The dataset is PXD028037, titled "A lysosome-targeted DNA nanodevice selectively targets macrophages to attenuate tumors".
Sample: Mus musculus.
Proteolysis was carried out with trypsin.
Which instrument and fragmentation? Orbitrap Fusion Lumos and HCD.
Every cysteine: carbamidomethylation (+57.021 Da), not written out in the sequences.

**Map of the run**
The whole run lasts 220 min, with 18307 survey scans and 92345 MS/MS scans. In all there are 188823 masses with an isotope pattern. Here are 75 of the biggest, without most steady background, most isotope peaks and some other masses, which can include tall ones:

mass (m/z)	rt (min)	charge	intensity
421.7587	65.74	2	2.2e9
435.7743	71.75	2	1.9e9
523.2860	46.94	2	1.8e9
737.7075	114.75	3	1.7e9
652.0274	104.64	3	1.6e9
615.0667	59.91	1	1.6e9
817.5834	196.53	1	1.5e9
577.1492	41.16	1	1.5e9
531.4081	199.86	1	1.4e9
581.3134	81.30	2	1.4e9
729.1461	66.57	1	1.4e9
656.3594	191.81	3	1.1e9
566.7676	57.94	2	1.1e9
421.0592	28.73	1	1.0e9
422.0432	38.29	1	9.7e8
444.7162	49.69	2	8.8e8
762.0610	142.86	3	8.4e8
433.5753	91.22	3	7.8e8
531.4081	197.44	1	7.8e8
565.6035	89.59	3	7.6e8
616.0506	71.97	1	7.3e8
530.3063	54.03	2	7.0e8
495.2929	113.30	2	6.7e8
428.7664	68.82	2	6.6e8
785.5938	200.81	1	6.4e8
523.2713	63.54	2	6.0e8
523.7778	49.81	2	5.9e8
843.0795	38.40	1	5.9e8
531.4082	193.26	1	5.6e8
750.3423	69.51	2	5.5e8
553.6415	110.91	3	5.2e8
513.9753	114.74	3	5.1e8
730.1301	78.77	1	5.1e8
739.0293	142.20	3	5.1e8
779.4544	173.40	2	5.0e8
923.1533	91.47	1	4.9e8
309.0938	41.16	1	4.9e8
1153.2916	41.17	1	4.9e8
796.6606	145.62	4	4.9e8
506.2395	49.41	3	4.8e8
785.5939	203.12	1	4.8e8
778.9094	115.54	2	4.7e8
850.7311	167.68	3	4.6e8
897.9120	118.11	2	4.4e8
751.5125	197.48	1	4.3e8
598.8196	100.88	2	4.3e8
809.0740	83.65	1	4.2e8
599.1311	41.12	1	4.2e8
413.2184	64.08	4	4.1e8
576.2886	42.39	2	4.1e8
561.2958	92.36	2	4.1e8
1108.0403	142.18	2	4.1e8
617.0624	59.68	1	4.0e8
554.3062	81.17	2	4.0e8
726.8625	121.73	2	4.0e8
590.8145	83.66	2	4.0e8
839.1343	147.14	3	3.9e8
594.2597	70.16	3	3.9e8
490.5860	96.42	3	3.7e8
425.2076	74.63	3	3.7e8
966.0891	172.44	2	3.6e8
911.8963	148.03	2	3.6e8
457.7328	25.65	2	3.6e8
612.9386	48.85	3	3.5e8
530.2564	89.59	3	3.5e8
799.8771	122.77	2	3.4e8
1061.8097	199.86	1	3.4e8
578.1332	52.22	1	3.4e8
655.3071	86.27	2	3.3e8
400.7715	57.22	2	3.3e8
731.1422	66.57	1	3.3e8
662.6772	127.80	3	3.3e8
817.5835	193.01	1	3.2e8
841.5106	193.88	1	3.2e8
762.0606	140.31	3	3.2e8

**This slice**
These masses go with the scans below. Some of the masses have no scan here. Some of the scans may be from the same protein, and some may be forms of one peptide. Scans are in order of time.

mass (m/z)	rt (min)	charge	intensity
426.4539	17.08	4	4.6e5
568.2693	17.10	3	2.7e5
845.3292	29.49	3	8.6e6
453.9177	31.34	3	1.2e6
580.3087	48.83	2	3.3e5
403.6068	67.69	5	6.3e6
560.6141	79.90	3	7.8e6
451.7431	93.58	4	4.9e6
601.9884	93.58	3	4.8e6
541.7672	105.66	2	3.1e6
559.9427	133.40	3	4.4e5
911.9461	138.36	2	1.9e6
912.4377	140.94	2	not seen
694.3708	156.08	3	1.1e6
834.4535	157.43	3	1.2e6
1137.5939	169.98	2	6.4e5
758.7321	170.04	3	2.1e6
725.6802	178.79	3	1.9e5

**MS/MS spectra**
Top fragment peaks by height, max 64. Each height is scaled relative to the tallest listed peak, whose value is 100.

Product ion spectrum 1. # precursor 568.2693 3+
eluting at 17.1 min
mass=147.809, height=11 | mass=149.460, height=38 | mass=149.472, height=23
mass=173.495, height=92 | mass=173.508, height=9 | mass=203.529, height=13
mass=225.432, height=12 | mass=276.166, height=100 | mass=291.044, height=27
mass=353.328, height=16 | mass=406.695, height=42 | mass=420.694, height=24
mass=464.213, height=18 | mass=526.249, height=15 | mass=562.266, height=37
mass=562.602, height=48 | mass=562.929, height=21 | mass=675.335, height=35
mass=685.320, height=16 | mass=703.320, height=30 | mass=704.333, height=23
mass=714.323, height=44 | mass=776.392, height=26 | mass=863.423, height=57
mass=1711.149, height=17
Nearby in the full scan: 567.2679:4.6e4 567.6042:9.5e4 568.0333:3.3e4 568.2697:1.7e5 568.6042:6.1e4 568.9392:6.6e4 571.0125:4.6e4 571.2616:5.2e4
Peptide: MRAENTHSTGQVDTR, 0.90
Protein: a variant or close relative of Ankyrin repeat domain-containing protein 17 (Ankrd17, Q99NH0)
Ions assigned:
mz,ion
276.166,y2
863.423,y8
562.602,precursor-H2O^3 iso1
714.323,b13^2
562.266,precursor-H2O^3
703.320,b6
776.392,y7
420.694,b7^2
464.213,b8^2

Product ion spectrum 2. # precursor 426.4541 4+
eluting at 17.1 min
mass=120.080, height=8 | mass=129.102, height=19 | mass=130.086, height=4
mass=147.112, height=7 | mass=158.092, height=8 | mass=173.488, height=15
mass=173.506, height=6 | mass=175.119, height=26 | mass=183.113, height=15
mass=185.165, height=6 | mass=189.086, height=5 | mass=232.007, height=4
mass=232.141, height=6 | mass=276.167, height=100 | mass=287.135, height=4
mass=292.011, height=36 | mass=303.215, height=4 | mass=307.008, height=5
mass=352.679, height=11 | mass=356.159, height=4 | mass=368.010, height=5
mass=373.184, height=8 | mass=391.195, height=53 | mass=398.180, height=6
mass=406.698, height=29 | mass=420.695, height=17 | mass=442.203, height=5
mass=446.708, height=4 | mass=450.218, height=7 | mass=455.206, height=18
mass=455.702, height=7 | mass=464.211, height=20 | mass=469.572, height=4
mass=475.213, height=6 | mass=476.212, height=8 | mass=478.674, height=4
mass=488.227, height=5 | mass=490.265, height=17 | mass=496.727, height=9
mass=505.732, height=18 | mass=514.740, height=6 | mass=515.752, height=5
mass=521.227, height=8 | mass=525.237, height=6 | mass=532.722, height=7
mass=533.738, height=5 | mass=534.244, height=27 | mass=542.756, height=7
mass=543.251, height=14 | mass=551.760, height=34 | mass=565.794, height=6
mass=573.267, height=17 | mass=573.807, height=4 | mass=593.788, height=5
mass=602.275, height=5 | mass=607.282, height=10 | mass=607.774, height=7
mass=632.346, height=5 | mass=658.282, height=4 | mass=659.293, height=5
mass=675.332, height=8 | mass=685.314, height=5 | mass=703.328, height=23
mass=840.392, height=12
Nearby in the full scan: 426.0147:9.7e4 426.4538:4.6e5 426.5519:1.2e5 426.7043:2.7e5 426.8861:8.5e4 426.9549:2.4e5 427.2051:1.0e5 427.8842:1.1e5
The same neutral mass as scan 1, in a different charge state and at about the same time. The peaks in common include that scan's b6, b7^2, b8^2 and y2.
Peptide: MRAENTHSTGQVDTR, 0.99
Protein: a variant or close relative of Ankyrin repeat domain-containing protein 17 (Ankrd17, Q99NH0)
Ions assigned:
mz,ion
276.167,y2
391.195,y3
534.244,b10-H2O^2
175.119,y1
703.328,b6
464.211,b8^2
455.206,b8-H2O^2
505.732,b9-H2O^2
420.695,b7^2
490.265,y4
543.251,b10^2
840.392,b7
607.282,b11^2
373.184,y3-H2O
158.092,y1-NH3
675.332,y6
542.756,y10-NH3^2
455.702,b8-NH3^2
514.740,b9^2
602.275,b5
685.314,b6-H2O
488.227,b4
189.086,internal ST
287.135,internal TGQ

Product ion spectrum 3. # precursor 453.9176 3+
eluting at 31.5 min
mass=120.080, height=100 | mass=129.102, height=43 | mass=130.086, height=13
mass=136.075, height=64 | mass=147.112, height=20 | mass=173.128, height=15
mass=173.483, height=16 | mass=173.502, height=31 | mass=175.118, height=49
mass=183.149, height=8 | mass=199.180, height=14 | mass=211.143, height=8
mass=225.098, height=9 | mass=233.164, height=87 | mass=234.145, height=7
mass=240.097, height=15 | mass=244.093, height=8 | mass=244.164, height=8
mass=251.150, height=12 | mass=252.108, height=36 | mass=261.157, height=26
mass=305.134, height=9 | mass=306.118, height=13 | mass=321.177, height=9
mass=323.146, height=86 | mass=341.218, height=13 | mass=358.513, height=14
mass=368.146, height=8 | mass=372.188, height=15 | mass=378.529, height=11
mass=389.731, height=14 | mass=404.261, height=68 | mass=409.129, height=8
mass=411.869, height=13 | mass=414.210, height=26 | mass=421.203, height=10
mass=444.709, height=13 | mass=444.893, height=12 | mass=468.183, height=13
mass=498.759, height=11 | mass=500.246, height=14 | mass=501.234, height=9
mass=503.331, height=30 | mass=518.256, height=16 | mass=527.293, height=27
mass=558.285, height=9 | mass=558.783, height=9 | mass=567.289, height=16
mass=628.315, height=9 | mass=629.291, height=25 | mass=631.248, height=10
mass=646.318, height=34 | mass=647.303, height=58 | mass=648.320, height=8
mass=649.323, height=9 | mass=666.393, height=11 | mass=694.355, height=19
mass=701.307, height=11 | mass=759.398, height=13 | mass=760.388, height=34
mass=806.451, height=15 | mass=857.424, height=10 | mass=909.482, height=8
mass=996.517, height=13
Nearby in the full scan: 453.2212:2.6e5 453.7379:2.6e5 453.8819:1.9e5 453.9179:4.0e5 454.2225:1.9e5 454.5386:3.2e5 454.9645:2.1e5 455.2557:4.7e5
Peptide: LLHSENYVTKR, 0.99
Protein: Calcium-binding protein 39 (Cab39, Q06138)
Ions assigned:
mz,ion
404.261,y3
136.075,imm. Y
175.118,y1
503.331,y4
694.355,b6
567.289,y9^2
199.180,a2
996.517,y8
468.183,internal HSEN
498.759,y8^2
666.393,y5
378.529,y9^3
857.424,b7
558.783,y9-NH3^2
558.285,y9-H2O^2
909.482,y7

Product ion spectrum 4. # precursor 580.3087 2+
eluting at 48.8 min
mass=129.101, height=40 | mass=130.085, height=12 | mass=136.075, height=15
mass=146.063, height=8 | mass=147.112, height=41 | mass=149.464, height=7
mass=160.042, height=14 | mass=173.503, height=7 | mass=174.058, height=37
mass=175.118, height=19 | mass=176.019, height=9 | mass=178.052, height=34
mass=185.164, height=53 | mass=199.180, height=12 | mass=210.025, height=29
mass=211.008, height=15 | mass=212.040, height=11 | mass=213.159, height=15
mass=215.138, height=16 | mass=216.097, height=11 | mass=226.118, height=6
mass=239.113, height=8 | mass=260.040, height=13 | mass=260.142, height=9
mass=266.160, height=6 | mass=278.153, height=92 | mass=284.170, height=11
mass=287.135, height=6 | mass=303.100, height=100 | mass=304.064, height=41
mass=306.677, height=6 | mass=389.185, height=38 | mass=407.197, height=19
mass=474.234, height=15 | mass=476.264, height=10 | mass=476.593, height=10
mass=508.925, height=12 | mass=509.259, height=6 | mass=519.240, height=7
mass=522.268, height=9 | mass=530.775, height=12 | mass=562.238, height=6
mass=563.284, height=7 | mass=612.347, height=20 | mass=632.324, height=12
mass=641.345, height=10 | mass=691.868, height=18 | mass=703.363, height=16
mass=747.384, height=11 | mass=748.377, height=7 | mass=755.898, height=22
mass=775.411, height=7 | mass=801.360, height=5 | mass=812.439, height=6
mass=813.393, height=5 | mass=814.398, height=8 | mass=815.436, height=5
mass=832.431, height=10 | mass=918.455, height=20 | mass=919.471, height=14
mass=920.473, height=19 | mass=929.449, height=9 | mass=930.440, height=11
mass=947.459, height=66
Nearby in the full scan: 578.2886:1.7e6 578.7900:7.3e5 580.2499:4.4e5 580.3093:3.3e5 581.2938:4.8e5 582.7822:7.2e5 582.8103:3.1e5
Peptide: VLN[Deamidated]GYSLQHK, 0.99
Protein: Chromodomain-helicase-DNA-binding protein 4 (Chd4, Q6PDQ2)
Ions assigned:
mz,ion
947.459,y8
185.164,a2
147.112,y1
129.101,y1-H2O
612.347,y5
474.234,y8^2
213.159,b2
136.075,imm. Y
130.085,y1-NH3
530.775,y9^2
284.170,y2
930.440,y8-NH3
832.431,y7
522.268,y9-NH3^2
929.449,y8-H2O
775.411,y6
306.677,y5^2
266.160,y2-H2O

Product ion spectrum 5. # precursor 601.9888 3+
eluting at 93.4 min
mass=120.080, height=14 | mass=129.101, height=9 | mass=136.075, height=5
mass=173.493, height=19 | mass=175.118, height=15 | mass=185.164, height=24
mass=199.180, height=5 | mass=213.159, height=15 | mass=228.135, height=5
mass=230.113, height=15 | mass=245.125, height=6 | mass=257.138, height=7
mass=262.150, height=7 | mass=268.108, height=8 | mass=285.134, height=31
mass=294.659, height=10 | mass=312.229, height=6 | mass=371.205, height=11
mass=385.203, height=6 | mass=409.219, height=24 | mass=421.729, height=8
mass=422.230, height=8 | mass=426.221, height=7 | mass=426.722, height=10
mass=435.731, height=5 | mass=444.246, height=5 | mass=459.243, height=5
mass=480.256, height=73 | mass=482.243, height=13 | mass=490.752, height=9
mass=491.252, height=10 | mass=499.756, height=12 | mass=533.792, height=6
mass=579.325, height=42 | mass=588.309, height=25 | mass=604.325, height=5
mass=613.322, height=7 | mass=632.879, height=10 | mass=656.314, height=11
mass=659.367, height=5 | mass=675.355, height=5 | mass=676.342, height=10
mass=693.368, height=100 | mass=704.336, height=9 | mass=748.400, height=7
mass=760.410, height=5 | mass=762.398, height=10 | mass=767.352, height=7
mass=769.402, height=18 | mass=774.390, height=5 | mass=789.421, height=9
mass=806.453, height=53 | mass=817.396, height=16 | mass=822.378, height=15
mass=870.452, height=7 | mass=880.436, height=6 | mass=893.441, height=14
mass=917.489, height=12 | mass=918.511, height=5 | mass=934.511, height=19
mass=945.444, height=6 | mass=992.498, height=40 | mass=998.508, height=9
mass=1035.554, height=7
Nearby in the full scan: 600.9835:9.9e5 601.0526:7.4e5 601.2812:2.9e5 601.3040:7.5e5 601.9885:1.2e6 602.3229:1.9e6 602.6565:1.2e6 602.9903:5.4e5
Peptide: FHKDGALTQLNVAFSR, 0.99
Protein: NADPH--cytochrome P450 reductase (Por, P37040)
Ions assigned:
mz,ion
693.368,y6
480.256,y4
806.453,y7
579.325,y5
285.134,b2
409.219,y3
934.511,y8
769.402,b7
175.118,y1
230.113,internal TQ
120.080,imm. F
917.489,y8-NH3
499.756,b9^2
656.314,b6
491.252,b9-NH3^2
676.342,y6-NH3
426.722,b8-H2O^2
490.752,b9-H2O^2
789.421,y7-NH3
998.508,b9
870.452,b8
613.322,b11^2
257.138,a2
1035.554,y9
262.150,y2
245.125,y2-NH3
385.203,b7^2
675.355,y6-H2O
604.325,b11-H2O^2
435.731,b8^2
459.243,y8-NH3^2
228.135,internal LN
760.410,y14^2

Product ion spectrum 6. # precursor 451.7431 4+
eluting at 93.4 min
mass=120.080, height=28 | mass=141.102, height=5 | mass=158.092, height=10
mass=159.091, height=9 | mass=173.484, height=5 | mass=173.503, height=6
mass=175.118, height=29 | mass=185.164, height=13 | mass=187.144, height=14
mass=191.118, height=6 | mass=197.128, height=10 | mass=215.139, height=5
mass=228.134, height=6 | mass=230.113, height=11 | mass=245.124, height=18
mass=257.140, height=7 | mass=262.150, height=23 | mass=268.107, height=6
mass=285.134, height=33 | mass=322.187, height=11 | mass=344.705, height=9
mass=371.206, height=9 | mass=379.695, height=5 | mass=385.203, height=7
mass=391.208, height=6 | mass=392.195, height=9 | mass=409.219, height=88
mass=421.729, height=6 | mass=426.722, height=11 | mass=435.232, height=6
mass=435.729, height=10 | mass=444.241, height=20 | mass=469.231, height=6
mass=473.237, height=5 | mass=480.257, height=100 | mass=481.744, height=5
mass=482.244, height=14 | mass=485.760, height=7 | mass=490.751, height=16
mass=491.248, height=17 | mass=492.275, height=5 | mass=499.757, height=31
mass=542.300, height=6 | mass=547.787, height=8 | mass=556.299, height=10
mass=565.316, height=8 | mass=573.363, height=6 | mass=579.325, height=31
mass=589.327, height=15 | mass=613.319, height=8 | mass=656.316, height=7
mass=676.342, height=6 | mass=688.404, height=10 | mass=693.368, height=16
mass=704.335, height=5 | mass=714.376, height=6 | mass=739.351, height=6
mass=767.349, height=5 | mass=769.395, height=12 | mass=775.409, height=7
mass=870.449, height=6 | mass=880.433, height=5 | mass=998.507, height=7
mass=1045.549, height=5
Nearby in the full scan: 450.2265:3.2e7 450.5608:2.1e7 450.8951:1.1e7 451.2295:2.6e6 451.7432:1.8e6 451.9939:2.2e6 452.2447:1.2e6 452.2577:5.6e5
Same neutral mass as scan 5, in a different charge state and at about the same time. The peaks in common include scan 5's b9^2, b11^2, y1, y2, y3, y4, y5 and y6.
Peptide: FHKDGALTQLNVAFSR, 0.99
Protein: NADPH--cytochrome P450 reductase (Por, P37040)
Ions assigned:
mz,ion
480.257,y4
409.219,y3
285.134,b2
579.325,y5
499.757,b9^2
175.118,y1
120.080,imm. F
262.150,y2
245.124,y2-NH3
491.248,b9-NH3^2
693.368,y6
490.751,b9-H2O^2
187.144,internal LT-CO
769.395,b7
230.113,internal TQ
426.722,b8-H2O^2
435.729,b8^2
158.092,y1-NH3
556.299,b10^2
197.128,internal LT-H2O
371.206,b10^3
392.195,y3-NH3
613.319,b11^2
547.787,b10-NH3^2
257.140,b7^3
656.316,b6
385.203,b7^2
998.507,b9
676.342,y6-NH3
228.134,internal LN
870.449,b8
391.208,y3-H2O
215.139,internal LT

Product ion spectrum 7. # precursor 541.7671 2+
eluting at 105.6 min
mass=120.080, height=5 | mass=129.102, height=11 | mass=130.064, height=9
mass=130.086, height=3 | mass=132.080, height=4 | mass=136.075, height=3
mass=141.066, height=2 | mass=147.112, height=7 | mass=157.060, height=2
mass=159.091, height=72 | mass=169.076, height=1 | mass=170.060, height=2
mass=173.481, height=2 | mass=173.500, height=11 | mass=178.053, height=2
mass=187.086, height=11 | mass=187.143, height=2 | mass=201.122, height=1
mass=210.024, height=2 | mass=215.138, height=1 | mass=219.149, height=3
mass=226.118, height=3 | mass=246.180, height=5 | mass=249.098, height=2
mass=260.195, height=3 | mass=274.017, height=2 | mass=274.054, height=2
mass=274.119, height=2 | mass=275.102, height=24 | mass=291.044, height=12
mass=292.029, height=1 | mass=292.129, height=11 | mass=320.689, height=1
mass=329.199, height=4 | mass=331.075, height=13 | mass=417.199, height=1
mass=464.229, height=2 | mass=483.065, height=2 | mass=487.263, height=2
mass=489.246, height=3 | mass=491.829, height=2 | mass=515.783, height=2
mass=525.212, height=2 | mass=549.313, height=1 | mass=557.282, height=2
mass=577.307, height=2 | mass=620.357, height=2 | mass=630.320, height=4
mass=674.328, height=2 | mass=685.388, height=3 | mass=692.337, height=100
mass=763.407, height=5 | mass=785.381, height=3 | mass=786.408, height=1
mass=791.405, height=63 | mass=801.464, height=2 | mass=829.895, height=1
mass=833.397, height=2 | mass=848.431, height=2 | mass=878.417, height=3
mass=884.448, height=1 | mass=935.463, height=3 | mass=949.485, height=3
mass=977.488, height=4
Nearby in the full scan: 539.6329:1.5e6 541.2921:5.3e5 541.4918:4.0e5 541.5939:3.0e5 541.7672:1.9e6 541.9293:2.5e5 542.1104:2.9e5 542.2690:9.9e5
Peptide: GRYSLDVWS, 0.65
Protein: NADPH--cytochrome P450 reductase (Por, P37040), if the peptide is right
Ions assigned:
mz,ion
692.337,b6
159.091,imm. W
791.405,b7
292.129,y2
763.407,a7
977.488,b8
489.246,b8^2
949.485,a8
136.075,imm. Y
577.307,b5
674.328,b6-H2O
274.119,y2-H2O
464.229,b4
201.122,internal SL
549.313,a5

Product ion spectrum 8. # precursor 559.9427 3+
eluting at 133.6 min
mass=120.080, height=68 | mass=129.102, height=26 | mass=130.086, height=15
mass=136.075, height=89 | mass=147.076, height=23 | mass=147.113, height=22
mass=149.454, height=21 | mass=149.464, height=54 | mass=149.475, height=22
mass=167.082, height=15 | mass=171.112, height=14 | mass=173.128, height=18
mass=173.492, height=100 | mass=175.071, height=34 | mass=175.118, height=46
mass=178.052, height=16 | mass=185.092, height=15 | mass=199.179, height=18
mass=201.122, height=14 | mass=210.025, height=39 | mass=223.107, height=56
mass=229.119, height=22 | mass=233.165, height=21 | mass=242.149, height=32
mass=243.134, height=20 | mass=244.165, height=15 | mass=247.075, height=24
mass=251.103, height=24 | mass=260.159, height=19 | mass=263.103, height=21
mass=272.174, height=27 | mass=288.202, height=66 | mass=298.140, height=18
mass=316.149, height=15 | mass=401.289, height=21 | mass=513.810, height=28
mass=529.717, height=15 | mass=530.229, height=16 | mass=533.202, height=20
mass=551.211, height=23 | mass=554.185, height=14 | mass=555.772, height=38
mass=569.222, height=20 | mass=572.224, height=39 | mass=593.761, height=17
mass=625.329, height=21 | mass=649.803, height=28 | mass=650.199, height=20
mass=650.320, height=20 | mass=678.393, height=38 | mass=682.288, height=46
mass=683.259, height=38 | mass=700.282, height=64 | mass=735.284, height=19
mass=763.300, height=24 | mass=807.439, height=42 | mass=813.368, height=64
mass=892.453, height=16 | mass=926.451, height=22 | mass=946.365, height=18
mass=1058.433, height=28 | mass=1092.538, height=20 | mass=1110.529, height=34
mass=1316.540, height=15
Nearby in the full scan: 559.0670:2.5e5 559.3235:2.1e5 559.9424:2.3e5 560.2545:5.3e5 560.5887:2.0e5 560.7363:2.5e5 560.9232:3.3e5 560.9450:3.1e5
Peptide: SYFSTN[Deamidated]GIEYNIIR, 0.90
Protein: Lysosomal acid glucosylceramidase (Gba1, P17439)
Ions assigned:
mz,ion
136.075,imm. Y
120.080,imm. F
288.202,y2
223.107,a2
175.118,y1
807.439,y6
678.393,y5
683.259,b6-H2O
251.103,b2
401.289,y3

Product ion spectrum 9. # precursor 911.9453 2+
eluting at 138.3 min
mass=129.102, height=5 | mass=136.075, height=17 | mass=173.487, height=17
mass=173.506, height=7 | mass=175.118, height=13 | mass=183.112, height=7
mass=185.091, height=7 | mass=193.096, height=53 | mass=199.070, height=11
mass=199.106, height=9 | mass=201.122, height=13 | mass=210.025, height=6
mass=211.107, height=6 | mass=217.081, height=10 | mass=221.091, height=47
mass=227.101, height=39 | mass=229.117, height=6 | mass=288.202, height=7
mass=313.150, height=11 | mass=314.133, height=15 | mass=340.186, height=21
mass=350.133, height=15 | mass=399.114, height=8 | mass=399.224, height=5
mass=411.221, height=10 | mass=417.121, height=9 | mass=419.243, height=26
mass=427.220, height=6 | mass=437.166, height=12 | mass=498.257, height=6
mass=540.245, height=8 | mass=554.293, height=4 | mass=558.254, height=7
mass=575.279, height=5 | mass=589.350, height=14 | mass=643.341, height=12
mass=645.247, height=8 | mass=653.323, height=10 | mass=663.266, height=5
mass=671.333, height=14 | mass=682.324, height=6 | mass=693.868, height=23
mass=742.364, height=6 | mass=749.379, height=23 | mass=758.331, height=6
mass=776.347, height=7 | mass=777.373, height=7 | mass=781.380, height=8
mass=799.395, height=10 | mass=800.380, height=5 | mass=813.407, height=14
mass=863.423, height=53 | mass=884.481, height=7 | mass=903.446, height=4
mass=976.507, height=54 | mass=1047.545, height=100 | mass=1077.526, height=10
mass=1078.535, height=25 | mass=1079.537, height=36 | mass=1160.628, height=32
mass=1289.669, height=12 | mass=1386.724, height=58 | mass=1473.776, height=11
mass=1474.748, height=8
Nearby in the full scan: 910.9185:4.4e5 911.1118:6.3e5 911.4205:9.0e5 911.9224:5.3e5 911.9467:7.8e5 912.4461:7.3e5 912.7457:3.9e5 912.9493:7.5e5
Peptide: GYESPEIALNCGIMLR, 0.99
Protein: Calcium-binding protein 39 (Cab39, Q06138)
Ions assigned:
mz,ion
1047.545,y9
1386.724,y12
976.507,y8
193.096,a2
863.423,y7
221.091,b2
227.101,internal PE
1160.628,y10
419.243,y3
693.868,y12^2
749.379,y6
340.186,internal PEI
136.075,imm. Y
314.133,internal ESP
350.133,b3
589.350,y5
175.118,y1
437.166,b4
1289.669,y11
199.070,internal ES-H2O
411.221,internal PEIA
217.081,internal ES
199.106,internal PE-CO
645.247,b6-H2O
776.347,b7
185.091,internal SP
288.202,y2
427.220,internal SPEI
758.331,b7-H2O
663.266,b6

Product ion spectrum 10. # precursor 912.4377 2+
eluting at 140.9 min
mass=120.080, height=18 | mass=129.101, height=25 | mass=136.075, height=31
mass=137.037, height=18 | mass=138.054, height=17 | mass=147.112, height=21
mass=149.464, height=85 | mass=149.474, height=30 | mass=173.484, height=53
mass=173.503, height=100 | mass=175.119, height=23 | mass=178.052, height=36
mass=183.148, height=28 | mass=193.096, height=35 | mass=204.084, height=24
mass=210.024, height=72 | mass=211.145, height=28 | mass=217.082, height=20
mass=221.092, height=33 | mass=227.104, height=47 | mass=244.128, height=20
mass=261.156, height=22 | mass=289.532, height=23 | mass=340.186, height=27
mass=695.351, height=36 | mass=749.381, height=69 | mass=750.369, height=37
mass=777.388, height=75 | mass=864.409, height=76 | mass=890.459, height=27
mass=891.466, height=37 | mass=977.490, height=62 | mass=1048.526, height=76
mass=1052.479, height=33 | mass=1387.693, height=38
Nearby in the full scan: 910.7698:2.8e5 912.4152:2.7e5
Against scan 9, the neutral mass is about 0.98 Da heavier. Recurring here: that scan's b2, y1 and y6. Moved by the same mass: scan 9's y7 to 864.409, y8 to 977.490, y9 to 1048.526.
Peptide: GYESPEIALN[Deamidated]CGIMLR, 0.85
Protein: Calcium-binding protein 39 (Cab39, Q06138)
Ions assigned:
mz,ion
864.409,y7
1048.526,y9
749.381,y6
977.490,y8
193.096,a2
221.092,b2
136.075,imm. Y
340.186,internal PEI
175.119,y1

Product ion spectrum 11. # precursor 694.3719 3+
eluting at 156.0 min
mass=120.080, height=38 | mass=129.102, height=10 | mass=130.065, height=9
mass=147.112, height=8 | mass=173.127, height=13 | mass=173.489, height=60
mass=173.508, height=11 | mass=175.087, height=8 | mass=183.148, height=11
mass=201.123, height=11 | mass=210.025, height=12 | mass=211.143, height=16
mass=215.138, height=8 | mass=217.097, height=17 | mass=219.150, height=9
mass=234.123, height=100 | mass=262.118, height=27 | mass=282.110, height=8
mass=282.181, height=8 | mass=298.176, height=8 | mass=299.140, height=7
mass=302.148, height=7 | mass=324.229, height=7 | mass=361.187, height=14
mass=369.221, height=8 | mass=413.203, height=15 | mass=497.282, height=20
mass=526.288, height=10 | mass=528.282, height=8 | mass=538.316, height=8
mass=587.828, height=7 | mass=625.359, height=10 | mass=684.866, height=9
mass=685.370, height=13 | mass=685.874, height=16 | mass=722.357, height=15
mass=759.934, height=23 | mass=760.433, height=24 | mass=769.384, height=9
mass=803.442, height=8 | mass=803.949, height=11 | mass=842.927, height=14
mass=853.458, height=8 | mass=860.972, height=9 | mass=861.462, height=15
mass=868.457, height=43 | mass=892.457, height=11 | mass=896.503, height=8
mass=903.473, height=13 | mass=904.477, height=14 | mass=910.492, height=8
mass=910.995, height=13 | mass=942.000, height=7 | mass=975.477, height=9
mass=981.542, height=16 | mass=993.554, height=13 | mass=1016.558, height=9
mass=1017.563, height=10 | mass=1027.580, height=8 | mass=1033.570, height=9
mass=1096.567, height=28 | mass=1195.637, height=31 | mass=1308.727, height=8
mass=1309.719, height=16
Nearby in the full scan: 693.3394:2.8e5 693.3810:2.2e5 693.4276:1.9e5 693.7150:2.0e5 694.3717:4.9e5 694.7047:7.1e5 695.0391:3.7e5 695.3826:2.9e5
Peptide: NFVDSPIIVDIPKDAFYK, 0.99
Protein: Lysosomal acid glucosylceramidase (Gba1, P17439)
Ions assigned:
mz,ion
234.123,a2
868.457,y7
120.080,imm. F
1195.637,y10
1096.567,y9
262.118,b2
760.433,y13^2 iso1
759.934,y13^2
981.542,y8
722.357,internal PKDAFY
413.203,internal DSPI
361.187,b3
910.995,y16^2 iso1
803.949,y14^2 iso1
129.102,y1-H2O
860.972,y15^2
147.112,y1
528.282,y4
910.492,y16^2
1308.727,y11
298.176,internal SPI
803.442,y14^2
324.229,internal PII

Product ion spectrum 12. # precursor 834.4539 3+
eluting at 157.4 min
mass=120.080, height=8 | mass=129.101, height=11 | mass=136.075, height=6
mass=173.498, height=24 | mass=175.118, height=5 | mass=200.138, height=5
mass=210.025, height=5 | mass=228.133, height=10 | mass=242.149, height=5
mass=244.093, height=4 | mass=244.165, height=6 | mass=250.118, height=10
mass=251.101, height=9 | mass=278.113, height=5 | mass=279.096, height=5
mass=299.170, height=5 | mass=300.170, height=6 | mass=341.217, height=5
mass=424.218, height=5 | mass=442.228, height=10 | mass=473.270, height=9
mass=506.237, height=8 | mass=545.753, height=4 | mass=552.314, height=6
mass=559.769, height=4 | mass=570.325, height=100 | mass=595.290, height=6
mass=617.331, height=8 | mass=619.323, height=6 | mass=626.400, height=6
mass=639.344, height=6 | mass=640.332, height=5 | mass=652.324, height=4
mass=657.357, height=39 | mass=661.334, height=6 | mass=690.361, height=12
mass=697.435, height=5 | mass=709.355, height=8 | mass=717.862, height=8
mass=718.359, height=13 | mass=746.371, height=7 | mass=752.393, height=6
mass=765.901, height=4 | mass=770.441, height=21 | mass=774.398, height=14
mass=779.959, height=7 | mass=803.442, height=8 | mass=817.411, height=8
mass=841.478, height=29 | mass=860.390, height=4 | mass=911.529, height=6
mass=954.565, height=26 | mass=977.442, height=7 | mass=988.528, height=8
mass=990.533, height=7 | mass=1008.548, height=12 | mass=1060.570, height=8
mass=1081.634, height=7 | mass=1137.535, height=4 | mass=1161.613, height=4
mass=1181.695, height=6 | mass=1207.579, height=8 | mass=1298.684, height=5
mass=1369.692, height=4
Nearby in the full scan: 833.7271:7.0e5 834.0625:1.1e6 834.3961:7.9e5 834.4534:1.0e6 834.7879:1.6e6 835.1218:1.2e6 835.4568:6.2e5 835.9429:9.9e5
Peptide: VKGFGGAMTDATALNILALSPPTQK, 0.90
Protein: Lysosomal acid glucosylceramidase (Gba1, P17439)
Ions assigned:
mz,ion
570.325,y5
657.357,y6
841.478,y8
954.565,y9
770.441,y7
774.398,b16^2
718.359,b15^2 iso1
129.101,y1-H2O
228.133,y4-H2O^2
473.270,y4
717.862,b15^2
1207.579,b13
120.080,imm. F
552.314,y5-H2O
300.170,b7-H2O^2
1181.695,y11
639.344,y6-H2O
595.290,b13-H2O^2
640.332,y6-NH3
341.217,internal LNI
299.170,internal ALN
424.218,internal PPTQ
559.769,b12-H2O^2
652.324,b14-NH3^2
Probable second peptide in the scan: EGMTKDECLQFTANALALAMER, charge 3, m/z 833.73; its peaks: y1 175.118, y4 506.237, y5 619.323, y6 690.361, y7 803.442, y9 988.528

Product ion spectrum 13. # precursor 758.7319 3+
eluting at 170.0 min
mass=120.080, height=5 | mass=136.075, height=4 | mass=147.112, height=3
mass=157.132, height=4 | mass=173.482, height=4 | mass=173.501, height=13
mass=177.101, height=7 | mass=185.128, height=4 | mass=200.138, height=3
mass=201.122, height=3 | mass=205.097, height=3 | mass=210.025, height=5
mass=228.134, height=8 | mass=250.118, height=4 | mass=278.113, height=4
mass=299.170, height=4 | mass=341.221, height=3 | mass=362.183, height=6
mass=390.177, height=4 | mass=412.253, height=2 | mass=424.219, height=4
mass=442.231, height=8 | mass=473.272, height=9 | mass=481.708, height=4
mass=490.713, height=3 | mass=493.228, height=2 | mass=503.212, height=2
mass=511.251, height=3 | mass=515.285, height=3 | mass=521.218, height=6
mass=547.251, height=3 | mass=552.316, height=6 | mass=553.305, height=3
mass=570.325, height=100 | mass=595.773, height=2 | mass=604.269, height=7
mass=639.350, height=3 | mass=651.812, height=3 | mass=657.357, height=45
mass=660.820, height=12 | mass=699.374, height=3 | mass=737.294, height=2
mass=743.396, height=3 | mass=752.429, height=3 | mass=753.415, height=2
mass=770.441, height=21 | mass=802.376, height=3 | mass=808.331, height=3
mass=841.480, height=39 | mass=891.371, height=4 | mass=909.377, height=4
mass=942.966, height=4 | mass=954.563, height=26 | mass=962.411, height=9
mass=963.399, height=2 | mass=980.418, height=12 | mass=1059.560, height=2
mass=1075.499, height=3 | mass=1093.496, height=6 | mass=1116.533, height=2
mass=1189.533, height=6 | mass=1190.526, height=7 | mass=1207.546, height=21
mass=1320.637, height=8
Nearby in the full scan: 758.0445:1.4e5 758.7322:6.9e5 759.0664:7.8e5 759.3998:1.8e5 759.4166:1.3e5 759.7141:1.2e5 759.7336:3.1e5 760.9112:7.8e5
Relative to scan 12, the neutral mass is about 227.17 Da lighter. Recurring here: that scan's y4, y5, y6, y7, y8 and y9. Moved by the same mass: that scan's b13 to 980.418 (b11 here).
Peptide: GFGGAMTDATALNILALSPPTQK, 0.99
Protein: Lysosomal acid glucosylceramidase (Gba1, P17439)
Ions assigned:
mz,ion
570.325,y5
657.357,y6
841.480,y8
954.563,y9
1207.546,b13
770.441,y7
980.418,b11
473.272,y4
962.411,b11-H2O
228.134,y4-H2O^2
1320.637,b14
177.101,a2
1190.526,b13-NH3
1189.533,b13-H2O
552.316,y5-H2O
1093.496,b12
521.218,b6
362.183,a5
120.080,imm. F
424.219,internal PPTQ
157.132,internal AL-CO
909.377,b10
185.128,internal AL
390.177,b5
891.371,b10-H2O
299.170,internal ALN
639.350,y6-H2O
147.112,y1
752.429,y7-H2O
341.221,internal LNI
201.122,internal LS
808.331,b9
205.097,b2
737.294,b8
412.253,internal ALNI
503.212,b6-H2O
753.415,y7-NH3

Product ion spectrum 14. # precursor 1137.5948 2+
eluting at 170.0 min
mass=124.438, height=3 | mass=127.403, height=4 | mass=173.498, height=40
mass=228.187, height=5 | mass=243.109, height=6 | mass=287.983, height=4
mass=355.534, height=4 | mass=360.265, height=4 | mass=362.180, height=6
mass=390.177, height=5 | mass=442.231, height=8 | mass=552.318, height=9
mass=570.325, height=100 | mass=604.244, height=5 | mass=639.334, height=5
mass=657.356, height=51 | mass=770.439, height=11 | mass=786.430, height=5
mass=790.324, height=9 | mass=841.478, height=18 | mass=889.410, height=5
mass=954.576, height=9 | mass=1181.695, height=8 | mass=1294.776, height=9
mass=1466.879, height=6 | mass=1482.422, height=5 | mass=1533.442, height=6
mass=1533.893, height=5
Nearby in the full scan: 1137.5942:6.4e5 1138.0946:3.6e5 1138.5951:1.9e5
Same neutral mass as scan 13, at another charge and at about the same time. The peaks in common include scan 13's b5, y5, y6, y7 and y8.
Peptide: GFGGAMTDATALNILALSPPTQK, 0.90
Protein: Lysosomal acid glucosylceramidase (Gba1, P17439)
Ions assigned:
mz,ion
570.325,y5
657.356,y6
841.478,y8
770.439,y7
1294.776,y12
790.324,b9-H2O
552.318,y5-H2O
1181.695,y11
362.180,a5
390.177,b5

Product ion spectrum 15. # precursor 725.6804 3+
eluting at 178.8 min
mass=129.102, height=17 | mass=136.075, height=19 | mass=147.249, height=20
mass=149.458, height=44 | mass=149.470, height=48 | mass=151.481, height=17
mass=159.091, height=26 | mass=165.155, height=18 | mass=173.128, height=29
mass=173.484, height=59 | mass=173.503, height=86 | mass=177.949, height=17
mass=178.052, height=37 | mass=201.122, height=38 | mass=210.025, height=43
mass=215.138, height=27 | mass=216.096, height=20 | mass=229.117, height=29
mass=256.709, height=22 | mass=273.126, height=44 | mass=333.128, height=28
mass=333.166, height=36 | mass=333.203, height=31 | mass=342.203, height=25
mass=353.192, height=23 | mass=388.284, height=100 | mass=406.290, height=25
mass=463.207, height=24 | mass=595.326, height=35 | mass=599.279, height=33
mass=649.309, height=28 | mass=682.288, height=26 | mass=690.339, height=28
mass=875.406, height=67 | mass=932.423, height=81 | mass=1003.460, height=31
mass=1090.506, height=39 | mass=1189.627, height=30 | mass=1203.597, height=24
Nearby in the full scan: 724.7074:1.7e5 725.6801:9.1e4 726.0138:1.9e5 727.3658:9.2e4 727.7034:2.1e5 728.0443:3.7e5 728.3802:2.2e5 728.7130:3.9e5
Peptide: [Acetyl]-MVTPAMAEVLSAGPESVAGCR, 0.90
Protein: Exosome complex component RRP40 (Exosc3, A0A1S6GWI6)
Ions assigned:
mz,ion
932.423,y9
875.406,y8
273.126,b2
1090.506,y11
1003.460,y10
649.309,y6
342.203,internal EVL
1203.597,y12
463.207,y4
216.096,internal SAG

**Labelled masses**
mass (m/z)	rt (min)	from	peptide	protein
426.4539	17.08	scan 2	MRAENTHSTGQVDTR	a variant or close relative of Ankrd17
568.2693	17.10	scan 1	MRAENTHSTGQVDTR	a variant or close relative of Ankrd17
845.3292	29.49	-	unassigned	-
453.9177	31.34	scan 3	LLHSENYVTKR	Cab39
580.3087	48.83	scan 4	VLN[Deamidated]GYSLQHK	Chd4
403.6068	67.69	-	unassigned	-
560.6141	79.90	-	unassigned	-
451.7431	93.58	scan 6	FHKDGALTQLNVAFSR	Por
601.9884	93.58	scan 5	FHKDGALTQLNVAFSR	Por
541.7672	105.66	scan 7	GRYSLDVWS (uncertain)	Por, if the peptide is right
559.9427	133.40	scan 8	SYFSTN[Deamidated]GIEYNIIR	Gba1
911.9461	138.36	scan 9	GYESPEIALNCGIMLR	Cab39
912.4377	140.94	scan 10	GYESPEIALN[Deamidated]CGIMLR	Cab39
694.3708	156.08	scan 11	NFVDSPIIVDIPKDAFYK	Gba1
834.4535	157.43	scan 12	VKGFGGAMTDATALNILALSPPTQK	Gba1
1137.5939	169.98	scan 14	GFGGAMTDATALNILALSPPTQK	Gba1
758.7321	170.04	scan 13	GFGGAMTDATALNILALSPPTQK	Gba1
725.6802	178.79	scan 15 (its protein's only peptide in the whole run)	[Acetyl]-MVTPAMAEVLSAGPESVAGCR	Exosc3 (rests on one peptide)

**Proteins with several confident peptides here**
- Scans 3, 9 and 10: 2 peptides of Calcium-binding protein 39 (Cab39, Q06138). These scans cover residues 133-148 and 217-227 of its 341 residues.
- Scans 8, 11, 12, 13 and 14: 4 peptides of Lysosomal acid glucosylceramidase (Gba1, P17439). These scans cover residues 97-121, 126-139 and 414-431 of its 515 residues.